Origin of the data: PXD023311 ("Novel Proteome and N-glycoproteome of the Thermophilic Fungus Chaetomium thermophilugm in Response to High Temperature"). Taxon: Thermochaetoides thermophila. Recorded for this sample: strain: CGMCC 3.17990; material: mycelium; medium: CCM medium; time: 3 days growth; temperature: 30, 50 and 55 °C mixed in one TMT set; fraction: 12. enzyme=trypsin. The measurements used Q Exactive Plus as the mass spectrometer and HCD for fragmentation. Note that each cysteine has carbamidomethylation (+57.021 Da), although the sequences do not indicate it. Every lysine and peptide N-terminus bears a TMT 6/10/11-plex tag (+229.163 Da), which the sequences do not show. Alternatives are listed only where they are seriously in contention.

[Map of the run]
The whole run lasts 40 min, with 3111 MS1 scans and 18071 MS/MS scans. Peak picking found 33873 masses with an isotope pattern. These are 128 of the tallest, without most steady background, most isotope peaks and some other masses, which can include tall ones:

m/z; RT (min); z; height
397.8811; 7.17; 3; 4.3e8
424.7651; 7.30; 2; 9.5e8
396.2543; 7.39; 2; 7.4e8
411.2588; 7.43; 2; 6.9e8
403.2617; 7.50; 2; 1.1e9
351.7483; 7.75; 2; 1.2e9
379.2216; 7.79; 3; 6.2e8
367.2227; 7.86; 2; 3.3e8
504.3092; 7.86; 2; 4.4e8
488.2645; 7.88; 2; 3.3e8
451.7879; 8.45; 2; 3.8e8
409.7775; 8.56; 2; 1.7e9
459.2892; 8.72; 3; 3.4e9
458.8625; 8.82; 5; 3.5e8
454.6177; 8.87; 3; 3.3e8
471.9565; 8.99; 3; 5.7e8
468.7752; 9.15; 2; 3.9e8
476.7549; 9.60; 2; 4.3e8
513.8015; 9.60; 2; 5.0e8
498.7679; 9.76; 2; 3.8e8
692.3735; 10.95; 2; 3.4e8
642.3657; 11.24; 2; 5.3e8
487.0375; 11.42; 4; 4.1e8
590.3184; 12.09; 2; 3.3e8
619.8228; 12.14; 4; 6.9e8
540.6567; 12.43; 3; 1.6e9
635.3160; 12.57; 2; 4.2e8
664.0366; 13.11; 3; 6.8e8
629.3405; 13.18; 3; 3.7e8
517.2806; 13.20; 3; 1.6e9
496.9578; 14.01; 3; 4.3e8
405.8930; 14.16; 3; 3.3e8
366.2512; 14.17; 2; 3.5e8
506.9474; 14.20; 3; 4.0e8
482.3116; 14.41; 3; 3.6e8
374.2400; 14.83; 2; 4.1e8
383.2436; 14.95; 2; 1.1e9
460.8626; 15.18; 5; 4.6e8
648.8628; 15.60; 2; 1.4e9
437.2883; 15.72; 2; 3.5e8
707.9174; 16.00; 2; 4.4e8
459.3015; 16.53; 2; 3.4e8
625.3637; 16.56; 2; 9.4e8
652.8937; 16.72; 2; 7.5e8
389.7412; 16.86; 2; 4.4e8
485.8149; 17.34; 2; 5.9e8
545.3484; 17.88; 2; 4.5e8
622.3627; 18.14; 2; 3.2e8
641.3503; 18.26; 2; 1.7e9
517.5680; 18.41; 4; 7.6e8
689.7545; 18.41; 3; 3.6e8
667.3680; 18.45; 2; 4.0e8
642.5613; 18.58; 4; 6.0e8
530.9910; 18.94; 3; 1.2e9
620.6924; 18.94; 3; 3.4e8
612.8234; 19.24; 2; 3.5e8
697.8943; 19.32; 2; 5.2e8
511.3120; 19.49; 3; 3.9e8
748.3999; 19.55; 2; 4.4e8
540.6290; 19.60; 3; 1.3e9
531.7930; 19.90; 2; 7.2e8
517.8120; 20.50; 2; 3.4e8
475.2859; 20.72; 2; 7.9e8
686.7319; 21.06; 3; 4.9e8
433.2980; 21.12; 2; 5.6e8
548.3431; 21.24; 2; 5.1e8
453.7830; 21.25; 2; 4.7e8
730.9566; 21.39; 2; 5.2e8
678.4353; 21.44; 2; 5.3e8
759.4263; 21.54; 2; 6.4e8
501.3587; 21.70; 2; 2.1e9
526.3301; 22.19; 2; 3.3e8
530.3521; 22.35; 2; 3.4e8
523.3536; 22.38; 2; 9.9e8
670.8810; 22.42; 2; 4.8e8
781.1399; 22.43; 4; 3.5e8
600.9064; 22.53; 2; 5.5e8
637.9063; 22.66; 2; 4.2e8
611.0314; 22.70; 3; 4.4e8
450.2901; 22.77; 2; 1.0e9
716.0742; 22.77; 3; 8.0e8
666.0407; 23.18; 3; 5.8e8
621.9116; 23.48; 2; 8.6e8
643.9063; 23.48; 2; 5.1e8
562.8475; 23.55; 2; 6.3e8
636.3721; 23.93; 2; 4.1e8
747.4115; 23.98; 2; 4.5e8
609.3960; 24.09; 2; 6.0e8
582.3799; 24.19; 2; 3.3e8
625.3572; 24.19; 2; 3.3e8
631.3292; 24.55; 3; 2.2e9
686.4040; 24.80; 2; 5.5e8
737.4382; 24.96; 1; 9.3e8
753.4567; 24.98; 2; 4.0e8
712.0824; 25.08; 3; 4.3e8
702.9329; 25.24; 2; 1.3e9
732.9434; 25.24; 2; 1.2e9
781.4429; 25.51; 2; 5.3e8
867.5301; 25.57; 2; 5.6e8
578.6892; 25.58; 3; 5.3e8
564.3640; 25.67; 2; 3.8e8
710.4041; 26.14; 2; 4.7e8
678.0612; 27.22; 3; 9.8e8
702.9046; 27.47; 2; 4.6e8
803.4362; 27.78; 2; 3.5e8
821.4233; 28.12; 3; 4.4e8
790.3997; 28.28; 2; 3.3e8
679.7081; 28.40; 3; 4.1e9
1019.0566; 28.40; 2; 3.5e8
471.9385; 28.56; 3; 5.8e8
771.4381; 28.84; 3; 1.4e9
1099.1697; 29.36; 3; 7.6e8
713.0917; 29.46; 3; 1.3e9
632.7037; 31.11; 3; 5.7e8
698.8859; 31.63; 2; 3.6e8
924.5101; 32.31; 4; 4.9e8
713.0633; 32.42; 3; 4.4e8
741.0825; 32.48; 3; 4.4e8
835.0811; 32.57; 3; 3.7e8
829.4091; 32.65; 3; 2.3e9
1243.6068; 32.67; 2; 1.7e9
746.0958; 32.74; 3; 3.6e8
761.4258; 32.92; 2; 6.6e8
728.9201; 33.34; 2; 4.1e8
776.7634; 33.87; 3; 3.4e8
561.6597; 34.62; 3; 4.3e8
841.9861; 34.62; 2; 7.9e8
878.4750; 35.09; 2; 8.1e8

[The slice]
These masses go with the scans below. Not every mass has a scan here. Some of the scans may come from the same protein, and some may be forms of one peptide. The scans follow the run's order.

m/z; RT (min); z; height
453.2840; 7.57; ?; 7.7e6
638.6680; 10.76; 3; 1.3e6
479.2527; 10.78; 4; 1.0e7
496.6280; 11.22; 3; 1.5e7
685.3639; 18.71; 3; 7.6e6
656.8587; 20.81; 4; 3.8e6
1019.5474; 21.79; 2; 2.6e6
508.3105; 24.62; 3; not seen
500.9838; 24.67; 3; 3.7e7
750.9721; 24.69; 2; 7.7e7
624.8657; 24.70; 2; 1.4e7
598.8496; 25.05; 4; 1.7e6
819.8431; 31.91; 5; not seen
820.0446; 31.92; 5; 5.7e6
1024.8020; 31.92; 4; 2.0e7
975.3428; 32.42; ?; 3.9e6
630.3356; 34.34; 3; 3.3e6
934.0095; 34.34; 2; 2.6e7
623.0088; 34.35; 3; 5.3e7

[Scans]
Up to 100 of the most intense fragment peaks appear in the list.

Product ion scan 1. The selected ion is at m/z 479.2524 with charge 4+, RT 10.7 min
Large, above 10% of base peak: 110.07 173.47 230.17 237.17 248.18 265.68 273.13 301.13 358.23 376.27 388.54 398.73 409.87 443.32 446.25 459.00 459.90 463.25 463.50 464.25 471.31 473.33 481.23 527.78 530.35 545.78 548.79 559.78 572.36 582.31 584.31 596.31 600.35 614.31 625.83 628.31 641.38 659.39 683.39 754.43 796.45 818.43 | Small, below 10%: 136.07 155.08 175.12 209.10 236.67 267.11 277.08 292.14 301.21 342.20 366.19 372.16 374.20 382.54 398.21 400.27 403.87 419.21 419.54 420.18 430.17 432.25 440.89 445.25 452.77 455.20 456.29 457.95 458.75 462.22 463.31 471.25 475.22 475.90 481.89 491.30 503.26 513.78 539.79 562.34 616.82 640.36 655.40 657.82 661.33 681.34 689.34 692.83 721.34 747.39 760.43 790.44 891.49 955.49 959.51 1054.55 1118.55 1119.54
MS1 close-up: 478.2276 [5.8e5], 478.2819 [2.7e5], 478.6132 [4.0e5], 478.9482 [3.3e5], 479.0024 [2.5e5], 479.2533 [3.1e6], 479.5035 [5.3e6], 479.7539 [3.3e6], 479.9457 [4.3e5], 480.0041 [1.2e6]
Best candidate: AGLEM[+15.9949]AHYHEGPK (0.99)
Identified fragments: 110.07 = H immonium, 136.07 = Y immonium, 155.08 = internal GP, 209.10 = internal AH, 230.17 = cleaved tag, 237.17 = y2^2, 265.68 = y3^2, 267.11 = internal HE, 273.13 = internal HY-28, 277.08 = internal EM[+15.9949], 301.13 = internal HY, 301.21 = b1, 358.23 = b2, 366.19 = y7^3, 372.16 = internal AHY, 376.27 = y1, 398.73 = y5^2, 419.21 = b9^3, 419.54 = b9^3 isotope, 430.17 = internal YHE, 443.32 = a3, 462.22 = b10^3, 463.25 = precursor-64^4, 463.50 = precursor-64^4 isotope, 471.25 = y6-18^2, 471.31 = b3, 473.33 = y2, 481.23 = b11^3, 481.89 = y10^3, 530.35 = y3, 539.79 = y7-18^2, 548.79 = y7^2, 559.78 = b8^2, 572.36 = a4, 584.31 = y8^2, 600.35 = b4, 625.83 = y9-64^2, 628.31 = b9^2, 641.38 = y4-18, 657.82 = y9^2, 659.39 = y4, 683.39 = b5-64, 692.83 = b10^2, 721.34 = b11^2, 747.39 = b5, 754.43 = b6-64, 790.44 = a6, 796.45 = y5, 818.43 = b6, 891.49 = b7-64, 955.49 = b7, 959.51 = y6, 1054.55 = b8-64, 1118.55 = b8

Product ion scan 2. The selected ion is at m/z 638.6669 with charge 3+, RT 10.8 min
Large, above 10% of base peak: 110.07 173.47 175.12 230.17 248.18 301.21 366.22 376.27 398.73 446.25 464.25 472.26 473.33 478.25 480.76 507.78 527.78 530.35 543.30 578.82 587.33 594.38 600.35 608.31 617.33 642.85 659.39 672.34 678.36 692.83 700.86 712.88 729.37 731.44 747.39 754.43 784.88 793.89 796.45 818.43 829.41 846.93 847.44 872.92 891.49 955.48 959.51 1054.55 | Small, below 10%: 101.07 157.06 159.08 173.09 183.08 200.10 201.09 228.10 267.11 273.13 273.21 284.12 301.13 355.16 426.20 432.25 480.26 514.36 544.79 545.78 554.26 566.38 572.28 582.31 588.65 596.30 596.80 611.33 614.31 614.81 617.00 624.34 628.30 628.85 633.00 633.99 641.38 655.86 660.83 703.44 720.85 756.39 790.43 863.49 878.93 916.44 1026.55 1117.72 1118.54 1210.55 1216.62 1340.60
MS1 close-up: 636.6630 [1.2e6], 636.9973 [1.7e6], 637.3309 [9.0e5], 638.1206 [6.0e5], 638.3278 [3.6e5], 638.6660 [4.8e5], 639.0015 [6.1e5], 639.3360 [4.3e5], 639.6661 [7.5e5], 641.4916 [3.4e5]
Same neutral mass as scan 1, in a different charge state and at about the same time. The peaks in common include scan 1's b10^2, y1, y2, y3, y4, y5, y5^2 and y6.
Best candidate: AGLEM[+15.9949]AHYHEGPK (0.99)
Identified fragments: 110.07 = H immonium, 230.17 = cleaved tag, 273.21 = a1, 284.12 = internal EGP, 301.21 = b1, 376.27 = y1, 398.73 = y5^2, 473.33 = y2, 478.25 = b7^2, 480.26 = y6^2, 530.35 = y3, 600.35 = b4, 617.33 = precursor-64^3, 628.30 = b9^2, 641.38 = y4-18, 659.39 = y4, 692.83 = b10^2, 747.39 = b5, 754.43 = b6-64, 790.43 = a6, 796.45 = y5, 818.43 = b6, 891.49 = b7-64, 955.48 = b7, 959.51 = y6, 1054.55 = b8-64, 1118.54 = b8

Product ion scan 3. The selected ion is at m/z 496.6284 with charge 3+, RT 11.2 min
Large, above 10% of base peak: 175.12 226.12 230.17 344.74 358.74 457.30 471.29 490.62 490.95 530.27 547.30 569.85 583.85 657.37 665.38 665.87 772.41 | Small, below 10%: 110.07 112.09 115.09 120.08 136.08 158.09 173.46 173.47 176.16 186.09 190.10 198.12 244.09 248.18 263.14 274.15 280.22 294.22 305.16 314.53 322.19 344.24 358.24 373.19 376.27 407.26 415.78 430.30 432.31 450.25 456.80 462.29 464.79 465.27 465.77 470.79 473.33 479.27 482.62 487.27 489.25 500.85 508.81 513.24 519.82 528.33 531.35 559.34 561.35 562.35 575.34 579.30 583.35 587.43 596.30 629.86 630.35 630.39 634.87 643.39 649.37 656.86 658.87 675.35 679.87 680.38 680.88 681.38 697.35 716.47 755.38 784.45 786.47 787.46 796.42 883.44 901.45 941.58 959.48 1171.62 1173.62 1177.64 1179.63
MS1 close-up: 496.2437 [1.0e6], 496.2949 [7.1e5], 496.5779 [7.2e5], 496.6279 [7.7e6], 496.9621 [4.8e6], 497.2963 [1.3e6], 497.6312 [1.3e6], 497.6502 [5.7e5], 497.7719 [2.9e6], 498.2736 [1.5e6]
Best candidate: KEPQPQFR (0.99)
Identified fragments: 112.09 = R-17 immonium, 120.08 = F immonium, 158.09 = y1-17, 175.12 = y1, 198.12 = internal PQ-28, 226.12 = internal PQ, 230.17 = cleaved tag, 274.15 = y4^2, 294.22 = b1^2, 305.16 = y2-17, 322.19 = y2, 358.74 = b2^2, 373.19 = internal PQF, 407.26 = b3^2, 450.25 = y3, 462.29 = b4-18^2, 471.29 = b4^2, 490.62 = precursor-18^3, 490.95 = precursor-17^3, 519.82 = b5^2, 530.27 = y4-17, 547.30 = y4, 575.34 = b6-17^2, 583.85 = b6^2, 587.43 = b1, 675.35 = y5, 716.47 = b2, 755.38 = y6-17, 772.41 = y6, 883.44 = y7-18, 901.45 = y7, 941.58 = b4

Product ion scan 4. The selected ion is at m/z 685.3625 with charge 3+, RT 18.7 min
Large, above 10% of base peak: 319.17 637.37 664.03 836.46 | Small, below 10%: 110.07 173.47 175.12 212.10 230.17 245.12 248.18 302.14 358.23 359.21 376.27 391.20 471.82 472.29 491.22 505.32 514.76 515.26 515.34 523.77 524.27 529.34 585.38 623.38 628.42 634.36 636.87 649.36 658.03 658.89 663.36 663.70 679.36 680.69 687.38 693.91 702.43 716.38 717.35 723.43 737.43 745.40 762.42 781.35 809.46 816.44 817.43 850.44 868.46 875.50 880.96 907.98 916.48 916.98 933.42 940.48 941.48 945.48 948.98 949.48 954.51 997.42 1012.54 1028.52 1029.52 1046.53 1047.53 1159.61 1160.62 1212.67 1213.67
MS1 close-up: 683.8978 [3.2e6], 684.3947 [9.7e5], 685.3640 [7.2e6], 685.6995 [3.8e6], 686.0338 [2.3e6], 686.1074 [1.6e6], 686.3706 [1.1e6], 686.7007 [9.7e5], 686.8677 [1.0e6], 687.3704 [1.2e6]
Best candidate: ELLKDTDLSM[+15.9949]DGSR (0.99)
Identified fragments: 175.12 = y1, 230.17 = cleaved tag, 245.12 = y2-17, 302.14 = y3-17, 319.17 = y3, 359.21 = b1, 471.82 = b4^2, 472.29 = b2, 529.34 = b5^2, 585.38 = b3, 637.37 = b7^2, 664.03 = precursor-64^3, 679.36 = precursor-18^3, 693.91 = b8^2, 717.35 = y7-64, 737.43 = b9^2, 781.35 = y7, 868.46 = b11^2, 933.42 = y9-64, 997.42 = y9

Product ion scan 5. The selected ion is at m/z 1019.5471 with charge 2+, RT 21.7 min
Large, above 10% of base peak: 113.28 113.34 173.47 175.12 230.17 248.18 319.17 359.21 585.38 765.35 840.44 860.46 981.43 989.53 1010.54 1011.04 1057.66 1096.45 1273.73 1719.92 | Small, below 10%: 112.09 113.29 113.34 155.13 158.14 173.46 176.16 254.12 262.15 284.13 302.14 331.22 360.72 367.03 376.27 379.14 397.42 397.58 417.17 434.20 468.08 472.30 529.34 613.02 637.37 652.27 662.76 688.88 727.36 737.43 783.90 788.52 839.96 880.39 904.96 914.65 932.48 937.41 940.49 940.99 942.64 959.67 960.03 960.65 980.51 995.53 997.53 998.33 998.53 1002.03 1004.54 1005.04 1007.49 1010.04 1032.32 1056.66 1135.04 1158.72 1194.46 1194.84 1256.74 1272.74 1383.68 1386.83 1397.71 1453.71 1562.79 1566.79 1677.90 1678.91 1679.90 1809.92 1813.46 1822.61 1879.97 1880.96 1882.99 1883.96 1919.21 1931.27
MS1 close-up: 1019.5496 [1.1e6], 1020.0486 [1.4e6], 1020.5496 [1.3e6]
Relative to scan 4, this peptide measures about 15.99 Da lighter. Recurring here: that scan's b1, b2, b3, b7^2, b9^2, y1 and y3. Shifted by that mass, divided by the ion's charge: that scan's b11^2 to 860.46, y7 to 765.35, y9 to 981.43.
Best candidate: ELLKDTDLSMDGSR (0.99)
Identified fragments: 112.09 = R-17 immonium, 175.12 = y1, 230.17 = cleaved tag, 262.15 = y2, 302.14 = y3-17, 319.17 = y3, 331.22 = a1, 359.21 = b1, 417.17 = y4-17, 434.20 = y4, 472.30 = b2, 585.38 = b3, 637.37 = b7^2, 652.27 = y6, 727.36 = y11^2, 737.43 = b9^2, 765.35 = y7, 783.90 = y12^2, 840.44 = y13^2, 860.46 = b11^2, 880.39 = y8, 914.65 = a4, 932.48 = b13^2, 942.64 = b4, 981.43 = y9, 1010.54 = precursor-18^2, 1011.04 = precursor-17^2, 1057.66 = b5, 1096.45 = y10, 1158.72 = b6, 1273.73 = b7, 1386.83 = b8, 1453.71 = y11, 1566.79 = y12, 1719.92 = b11

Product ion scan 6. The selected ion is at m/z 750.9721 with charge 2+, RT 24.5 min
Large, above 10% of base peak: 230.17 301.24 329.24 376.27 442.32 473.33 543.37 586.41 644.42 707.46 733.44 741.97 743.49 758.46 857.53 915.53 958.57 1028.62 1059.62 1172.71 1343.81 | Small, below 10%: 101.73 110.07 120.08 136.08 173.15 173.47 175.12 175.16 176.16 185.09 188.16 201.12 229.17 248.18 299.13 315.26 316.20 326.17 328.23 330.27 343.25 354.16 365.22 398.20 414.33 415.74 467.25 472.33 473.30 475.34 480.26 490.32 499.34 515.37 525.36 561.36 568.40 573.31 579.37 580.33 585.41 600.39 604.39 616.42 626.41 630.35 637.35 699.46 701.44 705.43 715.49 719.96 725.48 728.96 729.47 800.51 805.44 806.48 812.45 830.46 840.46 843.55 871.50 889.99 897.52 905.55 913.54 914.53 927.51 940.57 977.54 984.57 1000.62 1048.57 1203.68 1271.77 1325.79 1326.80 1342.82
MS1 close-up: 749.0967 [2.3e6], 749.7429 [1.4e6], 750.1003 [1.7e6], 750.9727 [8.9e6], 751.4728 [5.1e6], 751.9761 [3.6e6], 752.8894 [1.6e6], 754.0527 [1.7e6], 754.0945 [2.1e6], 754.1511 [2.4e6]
Best candidate: VLTTVGDIPK (0.99)
Identified fragments: 201.12 = internal TV, 230.17 = cleaved tag, 301.24 = a1, 326.17 = internal DIP, 329.24 = b1, 376.27 = y1, 414.33 = a2, 442.32 = b2, 473.33 = y2, 515.37 = a3, 525.36 = b3-18, 543.37 = b3, 568.40 = y3-18, 586.41 = y3, 616.42 = a4, 626.41 = b4-18, 644.42 = b4, 701.44 = y4, 715.49 = a5, 725.48 = b5-18, 741.97 = precursor-18^2, 743.49 = b5, 758.46 = y5, 800.51 = b6, 857.53 = y6, 897.52 = b7-18, 915.53 = b7, 940.57 = y7-18, 958.57 = y7, 1000.62 = a8, 1028.62 = b8, 1059.62 = y8, 1172.71 = y9

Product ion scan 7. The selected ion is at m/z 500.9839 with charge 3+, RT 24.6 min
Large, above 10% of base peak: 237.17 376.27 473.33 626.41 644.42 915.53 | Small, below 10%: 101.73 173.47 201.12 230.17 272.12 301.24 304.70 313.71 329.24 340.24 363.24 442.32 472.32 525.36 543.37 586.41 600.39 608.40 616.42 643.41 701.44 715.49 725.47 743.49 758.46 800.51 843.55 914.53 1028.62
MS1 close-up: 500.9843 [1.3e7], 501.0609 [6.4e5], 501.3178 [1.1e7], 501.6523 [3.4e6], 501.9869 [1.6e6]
Same neutral mass as scan 6, at another charge and at about the same time. Shared peaks include scan 6's b6, b7, b8, y1, y2, y3, y4 and y5.
Best candidate: VLTTVGDIPK (0.99)
Identified fragments: 201.12 = internal TV, 230.17 = cleaved tag, 237.17 = y2^2, 272.12 = internal VGD, 301.24 = a1, 329.24 = b1, 376.27 = y1, 442.32 = b2, 473.33 = y2, 525.36 = b3-18, 543.37 = b3, 586.41 = y3, 616.42 = a4, 626.41 = b4-18, 644.42 = b4, 701.44 = y4, 715.49 = a5, 725.47 = b5-18, 743.49 = b5, 758.46 = y5, 800.51 = b6, 915.53 = b7, 1028.62 = b8

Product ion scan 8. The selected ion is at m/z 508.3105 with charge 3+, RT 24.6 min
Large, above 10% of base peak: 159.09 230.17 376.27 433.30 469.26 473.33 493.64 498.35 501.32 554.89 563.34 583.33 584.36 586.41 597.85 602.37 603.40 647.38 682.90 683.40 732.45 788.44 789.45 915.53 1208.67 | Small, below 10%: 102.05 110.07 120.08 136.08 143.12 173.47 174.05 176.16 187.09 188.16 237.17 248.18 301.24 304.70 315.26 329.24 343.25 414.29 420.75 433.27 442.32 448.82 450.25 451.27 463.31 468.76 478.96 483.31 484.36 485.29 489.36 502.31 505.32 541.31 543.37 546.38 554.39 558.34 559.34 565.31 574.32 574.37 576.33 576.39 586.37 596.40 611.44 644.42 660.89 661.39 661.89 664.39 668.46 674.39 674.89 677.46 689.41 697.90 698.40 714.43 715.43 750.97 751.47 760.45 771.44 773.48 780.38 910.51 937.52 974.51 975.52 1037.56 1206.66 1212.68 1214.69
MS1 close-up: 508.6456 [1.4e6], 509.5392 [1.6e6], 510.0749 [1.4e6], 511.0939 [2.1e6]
Compared with scan 7, this peptide measures about 21.98 Da heavier. Shared peaks include that scan's b1, b2, b3, b4, y1, y2, y2^2 and y3. Shifted by that mass: that scan's b7 to 937.52.
Best candidate: VLTTVGDIPK plus a sodium ion in place of a proton (+21.982 Da), site not determined (0.90)
Identified fragments: 230.17 = cleaved tag, 237.17 = y2^2, 301.24 = a1, 329.24 = b1, 376.27 = y1, 442.32 = b2, 473.33 = y2, 502.31 = precursor-18^3, 541.31 = y8^2, 543.37 = b3, 586.41 = y3, 597.85 = y9^2, 644.42 = b4, 937.52 = b7

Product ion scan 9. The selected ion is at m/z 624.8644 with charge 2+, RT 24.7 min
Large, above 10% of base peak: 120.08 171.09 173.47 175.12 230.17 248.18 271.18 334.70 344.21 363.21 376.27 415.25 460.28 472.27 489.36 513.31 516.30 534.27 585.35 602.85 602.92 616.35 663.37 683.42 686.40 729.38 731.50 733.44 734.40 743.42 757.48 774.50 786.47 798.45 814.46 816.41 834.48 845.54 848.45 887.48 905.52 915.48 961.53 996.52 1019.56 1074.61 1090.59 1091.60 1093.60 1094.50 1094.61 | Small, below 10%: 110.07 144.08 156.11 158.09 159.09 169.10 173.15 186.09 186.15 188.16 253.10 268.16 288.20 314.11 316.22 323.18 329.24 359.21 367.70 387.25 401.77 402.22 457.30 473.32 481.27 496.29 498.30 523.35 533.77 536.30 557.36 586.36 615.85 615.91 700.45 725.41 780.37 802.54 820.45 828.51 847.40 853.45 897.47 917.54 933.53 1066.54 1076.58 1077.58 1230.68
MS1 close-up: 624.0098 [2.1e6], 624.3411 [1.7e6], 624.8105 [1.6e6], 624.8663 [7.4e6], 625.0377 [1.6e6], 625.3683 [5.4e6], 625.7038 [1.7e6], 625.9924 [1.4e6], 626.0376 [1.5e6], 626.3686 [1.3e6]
Best candidate: NATFANILR (0.99)
Identified fragments: 120.08 = F immonium, 158.09 = y1-17, 175.12 = y1, 230.17 = cleaved tag, 271.18 = y2-17, 288.20 = y2, 316.22 = a1, 344.21 = b1, 387.25 = a2, 415.25 = b2, 498.30 = y4-17, 516.30 = b3, 586.36 = y5, 615.85 = precursor-18^2, 616.35 = precursor-17^2, 663.37 = b4, 733.44 = y6, 734.40 = b5, 820.45 = a6, 834.48 = y7, 848.45 = b6, 905.52 = y8, 933.53 = a7, 961.53 = b7, 1074.61 = b8

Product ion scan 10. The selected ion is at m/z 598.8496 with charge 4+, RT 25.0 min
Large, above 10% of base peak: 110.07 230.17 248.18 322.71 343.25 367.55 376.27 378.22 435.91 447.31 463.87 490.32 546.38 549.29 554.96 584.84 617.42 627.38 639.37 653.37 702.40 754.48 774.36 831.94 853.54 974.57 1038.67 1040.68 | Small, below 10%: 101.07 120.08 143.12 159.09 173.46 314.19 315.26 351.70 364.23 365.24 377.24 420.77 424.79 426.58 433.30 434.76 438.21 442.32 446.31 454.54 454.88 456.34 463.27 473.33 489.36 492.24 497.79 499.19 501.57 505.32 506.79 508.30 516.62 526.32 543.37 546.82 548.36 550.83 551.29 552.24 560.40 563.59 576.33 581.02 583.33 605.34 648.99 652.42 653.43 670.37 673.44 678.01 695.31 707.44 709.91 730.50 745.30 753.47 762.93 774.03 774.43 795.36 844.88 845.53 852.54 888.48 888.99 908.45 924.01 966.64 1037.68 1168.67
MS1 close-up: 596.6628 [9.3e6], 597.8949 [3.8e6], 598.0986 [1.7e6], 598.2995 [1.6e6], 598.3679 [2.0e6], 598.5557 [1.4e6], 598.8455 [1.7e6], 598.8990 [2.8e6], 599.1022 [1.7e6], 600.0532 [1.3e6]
Best candidate: FIHQLGSVGHIEDIAVAK (0.99)
Identified fragments: 101.07 = Q immonium, 110.07 = H immonium, 120.08 = F immonium, 230.17 = cleaved tag, 314.19 = b3^2, 376.27 = y1, 377.24 = b1, 378.22 = b4^2, 434.76 = b5^2, 435.91 = b10^3, 447.31 = y2, 463.27 = b6^2, 490.32 = b2, 497.79 = b7-18^2, 506.79 = b7^2, 516.62 = b12^3, 546.38 = y3, 554.96 = b13^3, 576.33 = b9-17^2, 584.84 = b9^2, 617.42 = y4, 627.38 = b3, 653.37 = b10^2, 709.91 = b11^2, 730.50 = y5, 762.93 = y13^2, 774.43 = b12^2, 831.94 = b13^2, 845.53 = y6, 888.48 = b14^2, 888.99 = b14^2 isotope, 924.01 = b15^2, 974.57 = y7, 1168.67 = b9

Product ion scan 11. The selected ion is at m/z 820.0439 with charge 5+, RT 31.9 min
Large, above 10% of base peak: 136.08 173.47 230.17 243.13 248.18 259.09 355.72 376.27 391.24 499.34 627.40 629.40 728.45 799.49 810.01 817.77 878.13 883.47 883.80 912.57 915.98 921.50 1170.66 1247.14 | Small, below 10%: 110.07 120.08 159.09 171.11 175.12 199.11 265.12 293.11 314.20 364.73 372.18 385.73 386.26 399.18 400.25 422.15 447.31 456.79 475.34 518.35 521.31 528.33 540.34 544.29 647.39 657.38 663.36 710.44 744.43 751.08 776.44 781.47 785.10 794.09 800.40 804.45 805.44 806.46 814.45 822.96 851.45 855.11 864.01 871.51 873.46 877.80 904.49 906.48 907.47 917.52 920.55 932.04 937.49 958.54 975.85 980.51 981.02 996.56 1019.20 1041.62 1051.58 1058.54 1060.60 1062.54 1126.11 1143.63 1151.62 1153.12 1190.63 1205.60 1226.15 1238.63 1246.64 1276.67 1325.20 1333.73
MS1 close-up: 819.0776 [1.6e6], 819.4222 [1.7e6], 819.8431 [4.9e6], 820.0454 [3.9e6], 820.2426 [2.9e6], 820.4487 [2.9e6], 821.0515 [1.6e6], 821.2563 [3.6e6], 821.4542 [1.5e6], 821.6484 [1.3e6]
Best candidate: GVLQTALEEYLPTAEMQEEDKKQEEAAK picked at isotope +1 (0.99)
Identified fragments: 136.08 = Y immonium, 171.11 = internal PT-28, 199.11 = internal PT, 230.17 = cleaved tag, 243.13 = internal LE, 259.09 = internal EE, 265.12 = internal EY-28, 293.11 = internal EY, 372.18 = internal LEE, 376.27 = y1, 386.26 = b2, 399.18 = internal PTAE, 422.15 = internal EEY, 447.31 = y2, 499.34 = b3, 518.35 = y3, 540.34 = y8^3, 627.40 = b4, 647.39 = y4, 710.44 = b5-18, 728.45 = b5, 751.08 = y13^3, 776.44 = y5, 781.47 = b6-18, 794.09 = y14^3, 799.49 = b6, 810.01 = y8^2, 817.77 = y15^3, 851.45 = y16^3, 883.80 = y17^3, 904.49 = y6, 912.57 = b7, 921.50 = y18^3, 932.04 = y10^2, 975.85 = y19^3, 996.56 = y11^2, 1060.60 = y12^2, 1126.11 = y13^2, 1170.66 = b9, 1190.63 = y14^2, 1226.15 = y15^2, 1276.67 = y16^2, 1325.20 = y17^2, 1333.73 = b10

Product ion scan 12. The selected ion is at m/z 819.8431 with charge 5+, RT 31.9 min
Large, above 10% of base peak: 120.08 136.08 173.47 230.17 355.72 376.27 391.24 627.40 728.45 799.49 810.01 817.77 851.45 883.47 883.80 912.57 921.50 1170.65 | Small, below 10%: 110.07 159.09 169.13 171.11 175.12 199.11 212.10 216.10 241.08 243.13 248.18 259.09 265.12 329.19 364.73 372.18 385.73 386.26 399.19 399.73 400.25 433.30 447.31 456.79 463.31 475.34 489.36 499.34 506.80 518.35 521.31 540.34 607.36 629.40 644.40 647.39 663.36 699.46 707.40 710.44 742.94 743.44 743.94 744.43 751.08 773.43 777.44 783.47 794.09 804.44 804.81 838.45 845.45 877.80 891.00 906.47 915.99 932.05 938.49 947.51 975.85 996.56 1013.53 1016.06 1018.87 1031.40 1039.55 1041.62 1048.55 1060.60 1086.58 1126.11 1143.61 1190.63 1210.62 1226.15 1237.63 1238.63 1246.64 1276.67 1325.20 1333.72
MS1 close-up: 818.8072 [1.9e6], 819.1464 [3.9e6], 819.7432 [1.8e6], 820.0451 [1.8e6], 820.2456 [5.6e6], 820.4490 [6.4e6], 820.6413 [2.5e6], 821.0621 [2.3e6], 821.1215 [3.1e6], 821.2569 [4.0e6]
Best candidate: GVLQTALEEYLPTAEMQEEDKKQEEAAK (0.99)
Identified fragments: 136.08 = Y immonium, 171.11 = internal PT-28, 199.11 = internal PT, 230.17 = cleaved tag, 241.08 = internal EE-18, 243.13 = internal LE, 259.09 = internal EE, 372.18 = internal LEE, 376.27 = y1, 386.26 = b2, 399.19 = internal PTAE, 447.31 = y2, 499.34 = b3, 518.35 = y3, 540.34 = y8^3, 627.40 = b4, 647.39 = y4, 707.40 = y12^3, 710.44 = b5-18, 728.45 = b5, 751.08 = y13^3, 794.09 = y14^3, 799.49 = b6, 810.01 = y8^2, 817.77 = y15^3, 851.45 = y16^3, 883.80 = y17^3, 912.57 = b7, 921.50 = y18^3, 932.05 = y10^2, 975.85 = y19^3, 996.56 = y11^2, 1018.87 = y20^3, 1060.60 = y12^2, 1126.11 = y13^2, 1170.65 = b9, 1190.63 = y14^2, 1226.15 = y15^2, 1276.67 = y16^2, 1325.20 = y17^2, 1333.72 = b10

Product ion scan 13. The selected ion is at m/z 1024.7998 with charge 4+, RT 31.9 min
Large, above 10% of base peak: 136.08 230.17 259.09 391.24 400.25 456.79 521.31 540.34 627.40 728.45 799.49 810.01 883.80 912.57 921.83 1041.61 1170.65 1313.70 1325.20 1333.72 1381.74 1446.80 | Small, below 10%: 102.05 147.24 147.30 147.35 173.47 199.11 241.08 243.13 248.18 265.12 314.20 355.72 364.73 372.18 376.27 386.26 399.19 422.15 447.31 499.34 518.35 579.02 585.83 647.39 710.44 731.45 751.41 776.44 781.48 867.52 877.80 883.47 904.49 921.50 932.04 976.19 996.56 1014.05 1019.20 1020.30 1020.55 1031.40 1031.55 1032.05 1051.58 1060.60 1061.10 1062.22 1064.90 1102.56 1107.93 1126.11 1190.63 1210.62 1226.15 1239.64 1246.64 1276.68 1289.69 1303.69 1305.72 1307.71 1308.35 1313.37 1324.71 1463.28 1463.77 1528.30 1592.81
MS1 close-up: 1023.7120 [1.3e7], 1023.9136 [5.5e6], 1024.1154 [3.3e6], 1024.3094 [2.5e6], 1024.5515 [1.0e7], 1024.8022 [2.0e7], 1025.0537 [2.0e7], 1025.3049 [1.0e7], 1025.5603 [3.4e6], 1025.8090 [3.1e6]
Best candidate: GVLQTALEEYLPTAEMQEEDKKQEEAAK picked at isotope +1 (0.99)
Identified fragments: 102.05 = E immonium, 136.08 = Y immonium, 199.11 = internal PT, 230.17 = cleaved tag, 241.08 = internal EE-18, 243.13 = internal LE, 259.09 = internal EE, 372.18 = internal LEE, 376.27 = y1, 386.26 = b2, 399.19 = internal PTAE, 422.15 = internal EEY, 447.31 = y2, 499.34 = b3, 518.35 = y3, 540.34 = y8^3, 627.40 = b4, 647.39 = y4, 710.44 = b5-18, 728.45 = b5, 776.44 = y5, 781.48 = b6-18, 799.49 = b6, 810.01 = y8^2, 867.52 = y9^2, 883.80 = y17^3, 904.49 = y6, 912.57 = b7, 921.50 = y18^3, 921.83 = y18^3 isotope, 932.04 = y10^2, 996.56 = y11^2, 1020.30 = precursor-17^4, 1020.55 = precursor-17^4 isotope, 1041.61 = b8, 1051.58 = y12-18^2, 1060.60 = y12^2, 1061.10 = y12^2 isotope, 1126.11 = y13^2, 1170.65 = b9, 1190.63 = y14^2, 1226.15 = y15^2, 1276.68 = y16^2, 1305.72 = a10, 1325.20 = y17^2, 1333.72 = b10, 1381.74 = y18^2, 1446.80 = b11, 1463.28 = y19^2, 1463.77 = y19^2 isotope

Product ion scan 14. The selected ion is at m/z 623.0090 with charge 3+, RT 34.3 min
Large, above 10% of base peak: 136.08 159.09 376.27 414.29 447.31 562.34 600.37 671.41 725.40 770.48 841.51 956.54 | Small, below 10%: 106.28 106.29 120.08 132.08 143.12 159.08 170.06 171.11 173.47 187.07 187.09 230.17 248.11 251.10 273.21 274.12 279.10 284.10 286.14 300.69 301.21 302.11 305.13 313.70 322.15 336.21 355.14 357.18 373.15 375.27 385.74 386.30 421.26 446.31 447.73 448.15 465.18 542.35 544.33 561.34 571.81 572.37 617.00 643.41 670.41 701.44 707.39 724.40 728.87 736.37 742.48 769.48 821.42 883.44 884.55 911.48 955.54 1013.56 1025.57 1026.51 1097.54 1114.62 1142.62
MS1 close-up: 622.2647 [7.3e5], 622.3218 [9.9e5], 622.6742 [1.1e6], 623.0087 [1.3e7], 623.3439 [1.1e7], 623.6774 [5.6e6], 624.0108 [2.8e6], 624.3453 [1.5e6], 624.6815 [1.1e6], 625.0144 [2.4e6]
Best candidate: ALWAVADWYDAK (0.99)
Identified fragments: 136.08 = Y immonium, 143.12 = internal AV-28, 159.08 = internal AD-28, 159.09 = W immonium, 171.11 = internal AV, 187.07 = internal AD, 230.17 = cleaved tag, 251.10 = internal YD-28, 273.21 = a1, 274.12 = internal DW-28, 279.10 = internal YD, 286.14 = internal VAD, 301.21 = b1, 302.11 = internal DW, 357.18 = internal AVAD, 373.15 = internal ADW, 376.27 = y1, 386.30 = a2, 414.29 = b2, 447.31 = y2, 447.73 = y5-17^2, 465.18 = internal DWY, 544.33 = y3-18, 562.34 = y3, 572.37 = a3, 600.37 = b3, 617.00 = precursor-18^3, 643.41 = a4, 671.41 = b4, 707.39 = y4-18, 725.40 = y4, 742.48 = a5, 770.48 = b5, 841.51 = b6, 911.48 = y5, 956.54 = b7, 1026.51 = y6, 1097.54 = y7, 1114.62 = a8, 1142.62 = b8

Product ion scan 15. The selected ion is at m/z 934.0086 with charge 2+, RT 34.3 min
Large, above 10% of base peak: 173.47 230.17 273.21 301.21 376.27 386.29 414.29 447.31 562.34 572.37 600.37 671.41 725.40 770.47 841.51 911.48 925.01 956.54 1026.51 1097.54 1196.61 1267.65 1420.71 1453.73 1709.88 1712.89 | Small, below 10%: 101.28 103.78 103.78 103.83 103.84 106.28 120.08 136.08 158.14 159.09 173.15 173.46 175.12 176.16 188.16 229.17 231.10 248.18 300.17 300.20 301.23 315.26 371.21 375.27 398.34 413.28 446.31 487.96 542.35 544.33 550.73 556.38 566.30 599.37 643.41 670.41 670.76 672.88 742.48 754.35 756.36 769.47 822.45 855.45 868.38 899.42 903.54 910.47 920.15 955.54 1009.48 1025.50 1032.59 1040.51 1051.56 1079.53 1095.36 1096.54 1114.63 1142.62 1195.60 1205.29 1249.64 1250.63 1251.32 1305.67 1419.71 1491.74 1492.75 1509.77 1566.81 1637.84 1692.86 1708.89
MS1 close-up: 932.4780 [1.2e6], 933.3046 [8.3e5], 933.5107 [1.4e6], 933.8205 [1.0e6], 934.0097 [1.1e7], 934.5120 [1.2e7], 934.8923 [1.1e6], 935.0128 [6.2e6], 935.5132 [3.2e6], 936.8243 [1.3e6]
The same neutral mass as scan 14, at another charge and at about the same time. The peaks in common include that scan's b8, y1, y2, y3, y4, y5, y6 and y7.
Best candidate: ALWAVADWYDAK (0.99)
Identified fragments: 136.08 = Y immonium, 159.09 = W immonium, 230.17 = cleaved tag, 273.21 = a1, 300.17 = internal LW, 301.21 = b1, 371.21 = internal LWA, 376.27 = y1, 386.29 = a2, 414.29 = b2, 447.31 = y2, 544.33 = y3-18, 562.34 = y3, 572.37 = a3, 600.37 = b3, 643.41 = a4, 671.41 = b4, 725.40 = y4, 742.48 = a5, 770.47 = b5, 841.51 = b6, 911.48 = y5, 925.01 = precursor-18^2, 956.54 = b7, 1009.48 = y6-17, 1026.51 = y6, 1079.53 = y7-18, 1097.54 = y7, 1114.63 = a8, 1142.62 = b8, 1196.61 = y8, 1249.64 = y9-18, 1250.63 = y9-17, 1267.65 = y9, 1305.67 = b9, 1420.71 = b10, 1453.73 = y10, 1491.74 = b11, 1492.75 = b11 isotope, 1566.81 = y11

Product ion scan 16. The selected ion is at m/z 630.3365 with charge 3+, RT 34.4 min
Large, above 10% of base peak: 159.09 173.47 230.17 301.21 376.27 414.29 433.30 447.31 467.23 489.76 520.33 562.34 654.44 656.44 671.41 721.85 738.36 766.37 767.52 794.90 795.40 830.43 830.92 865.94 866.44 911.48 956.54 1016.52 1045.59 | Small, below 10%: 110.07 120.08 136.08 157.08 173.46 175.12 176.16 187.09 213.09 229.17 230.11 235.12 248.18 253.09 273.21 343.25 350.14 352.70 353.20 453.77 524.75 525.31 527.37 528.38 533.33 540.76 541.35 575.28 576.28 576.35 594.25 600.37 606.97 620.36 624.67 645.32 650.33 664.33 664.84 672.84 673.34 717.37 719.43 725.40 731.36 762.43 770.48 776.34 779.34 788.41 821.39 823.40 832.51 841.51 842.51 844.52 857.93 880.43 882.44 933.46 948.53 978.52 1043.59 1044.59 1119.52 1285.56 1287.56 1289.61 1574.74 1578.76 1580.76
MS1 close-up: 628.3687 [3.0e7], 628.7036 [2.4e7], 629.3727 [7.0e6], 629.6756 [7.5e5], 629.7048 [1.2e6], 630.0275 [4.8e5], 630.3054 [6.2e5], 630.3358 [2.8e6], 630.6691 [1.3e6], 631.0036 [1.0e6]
Compared with scan 14, this peptide measures about 21.98 Da heavier. The peaks in common include that scan's b4, b5, b6, y1, y2, y3, y4 and y5. Moved by the same mass: that scan's b7 to 978.52, y7 to 1119.52.
Best candidate: ALWAVADWYDAK plus a sodium ion in place of a proton (+21.982 Da), site not determined (0.90)
Identified fragments: 136.08 = Y immonium, 159.09 = W immonium, 230.17 = cleaved tag, 273.21 = a1, 301.21 = b1, 376.27 = y1, 414.29 = b2, 447.31 = y2, 524.75 = y6^2, 562.34 = y3, 600.37 = b3, 624.67 = precursor-17^3, 645.32 = y9^2, 671.41 = b4, 725.40 = y4, 738.36 = y10^2, 770.48 = b5, 794.90 = y11^2, 795.40 = y11^2 isotope, 841.51 = b6, 842.51 = b6 isotope, 911.48 = y5, 978.52 = b7, 1119.52 = y7

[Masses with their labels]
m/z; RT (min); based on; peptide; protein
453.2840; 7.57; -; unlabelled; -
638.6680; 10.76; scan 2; AGLEM[+15.9949]AHYHEGPK; Glucosamine 6-phosphate N-acetyltransferase (G0S0W3)
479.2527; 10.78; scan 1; AGLEM[+15.9949]AHYHEGPK; Glucosamine 6-phosphate N-acetyltransferase (G0S0W3)
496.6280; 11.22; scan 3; KEPQPQFR; tRNA (guanine(26)-N(2))-dimethyltransferase (G0S8J4)
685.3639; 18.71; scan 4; ELLKDTDLSM[+15.9949]DGSR; NAD-dependent epimerase/dehydratase domain-containing protein (G0SDY4)
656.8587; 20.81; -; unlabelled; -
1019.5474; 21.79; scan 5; ELLKDTDLSMDGSR; NAD-dependent epimerase/dehydratase domain-containing protein (G0SDY4)
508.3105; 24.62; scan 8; VLTTVGDIPK + a sodium ion in place of a proton (+21.982 Da) (site open); Glucosamine 6-phosphate N-acetyltransferase (G0S0W3)
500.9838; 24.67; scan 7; VLTTVGDIPK; Glucosamine 6-phosphate N-acetyltransferase (G0S0W3)
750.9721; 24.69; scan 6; VLTTVGDIPK; Glucosamine 6-phosphate N-acetyltransferase (G0S0W3)
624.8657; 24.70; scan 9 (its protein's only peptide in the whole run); NATFANILR; non-specific serine/threonine protein kinase (G0RY73) (rests on one peptide)
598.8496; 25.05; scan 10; FIHQLGSVGHIEDIAVAK; Glucosamine 6-phosphate N-acetyltransferase (G0S0W3)
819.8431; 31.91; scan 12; GVLQTALEEYLPTAEMQEEDKKQEEAAK; tRNA (guanine(26)-N(2))-dimethyltransferase (G0S8J4)
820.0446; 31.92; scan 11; GVLQTALEEYLPTAEMQEEDKKQEEAAK picked at isotope +1; tRNA (guanine(26)-N(2))-dimethyltransferase (G0S8J4)
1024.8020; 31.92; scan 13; GVLQTALEEYLPTAEMQEEDKKQEEAAK picked at isotope +1; tRNA (guanine(26)-N(2))-dimethyltransferase (G0S8J4)
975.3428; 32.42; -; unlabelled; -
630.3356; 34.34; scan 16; ALWAVADWYDAK + a sodium ion in place of a proton (+21.982 Da) (site open); NAD-dependent epimerase/dehydratase domain-containing protein (G0SDY4)
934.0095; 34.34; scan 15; ALWAVADWYDAK; NAD-dependent epimerase/dehydratase domain-containing protein (G0SDY4)
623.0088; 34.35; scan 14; ALWAVADWYDAK; NAD-dependent epimerase/dehydratase domain-containing protein (G0SDY4)

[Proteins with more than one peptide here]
- Scans 1, 2, 6, 7, 8 and 10: 3 peptides of Glucosamine 6-phosphate N-acetyltransferase (CTHT_0011460, G0S0W3, Chaetomium thermophilum). These scans cover residues 44-53, 97-114 and 161-173 of its 178 residues.
- Scans 3, 11, 12 and 13: 2 peptides of tRNA (guanine(26)-N(2))-dimethyltransferase (CTHT_0038300, G0S8J4, Chaetomium thermophilum). These scans cover residues 174-181 and 479-506 of its 694 residues.
- Scans 4, 5, 14, 15 and 16: 2 peptides of NAD-dependent epimerase/dehydratase domain-containing protein (CTHT_0053440, G0SDY4, Chaetomium thermophilum). These scans cover residues 226-237 and 330-343 of its 376 residues.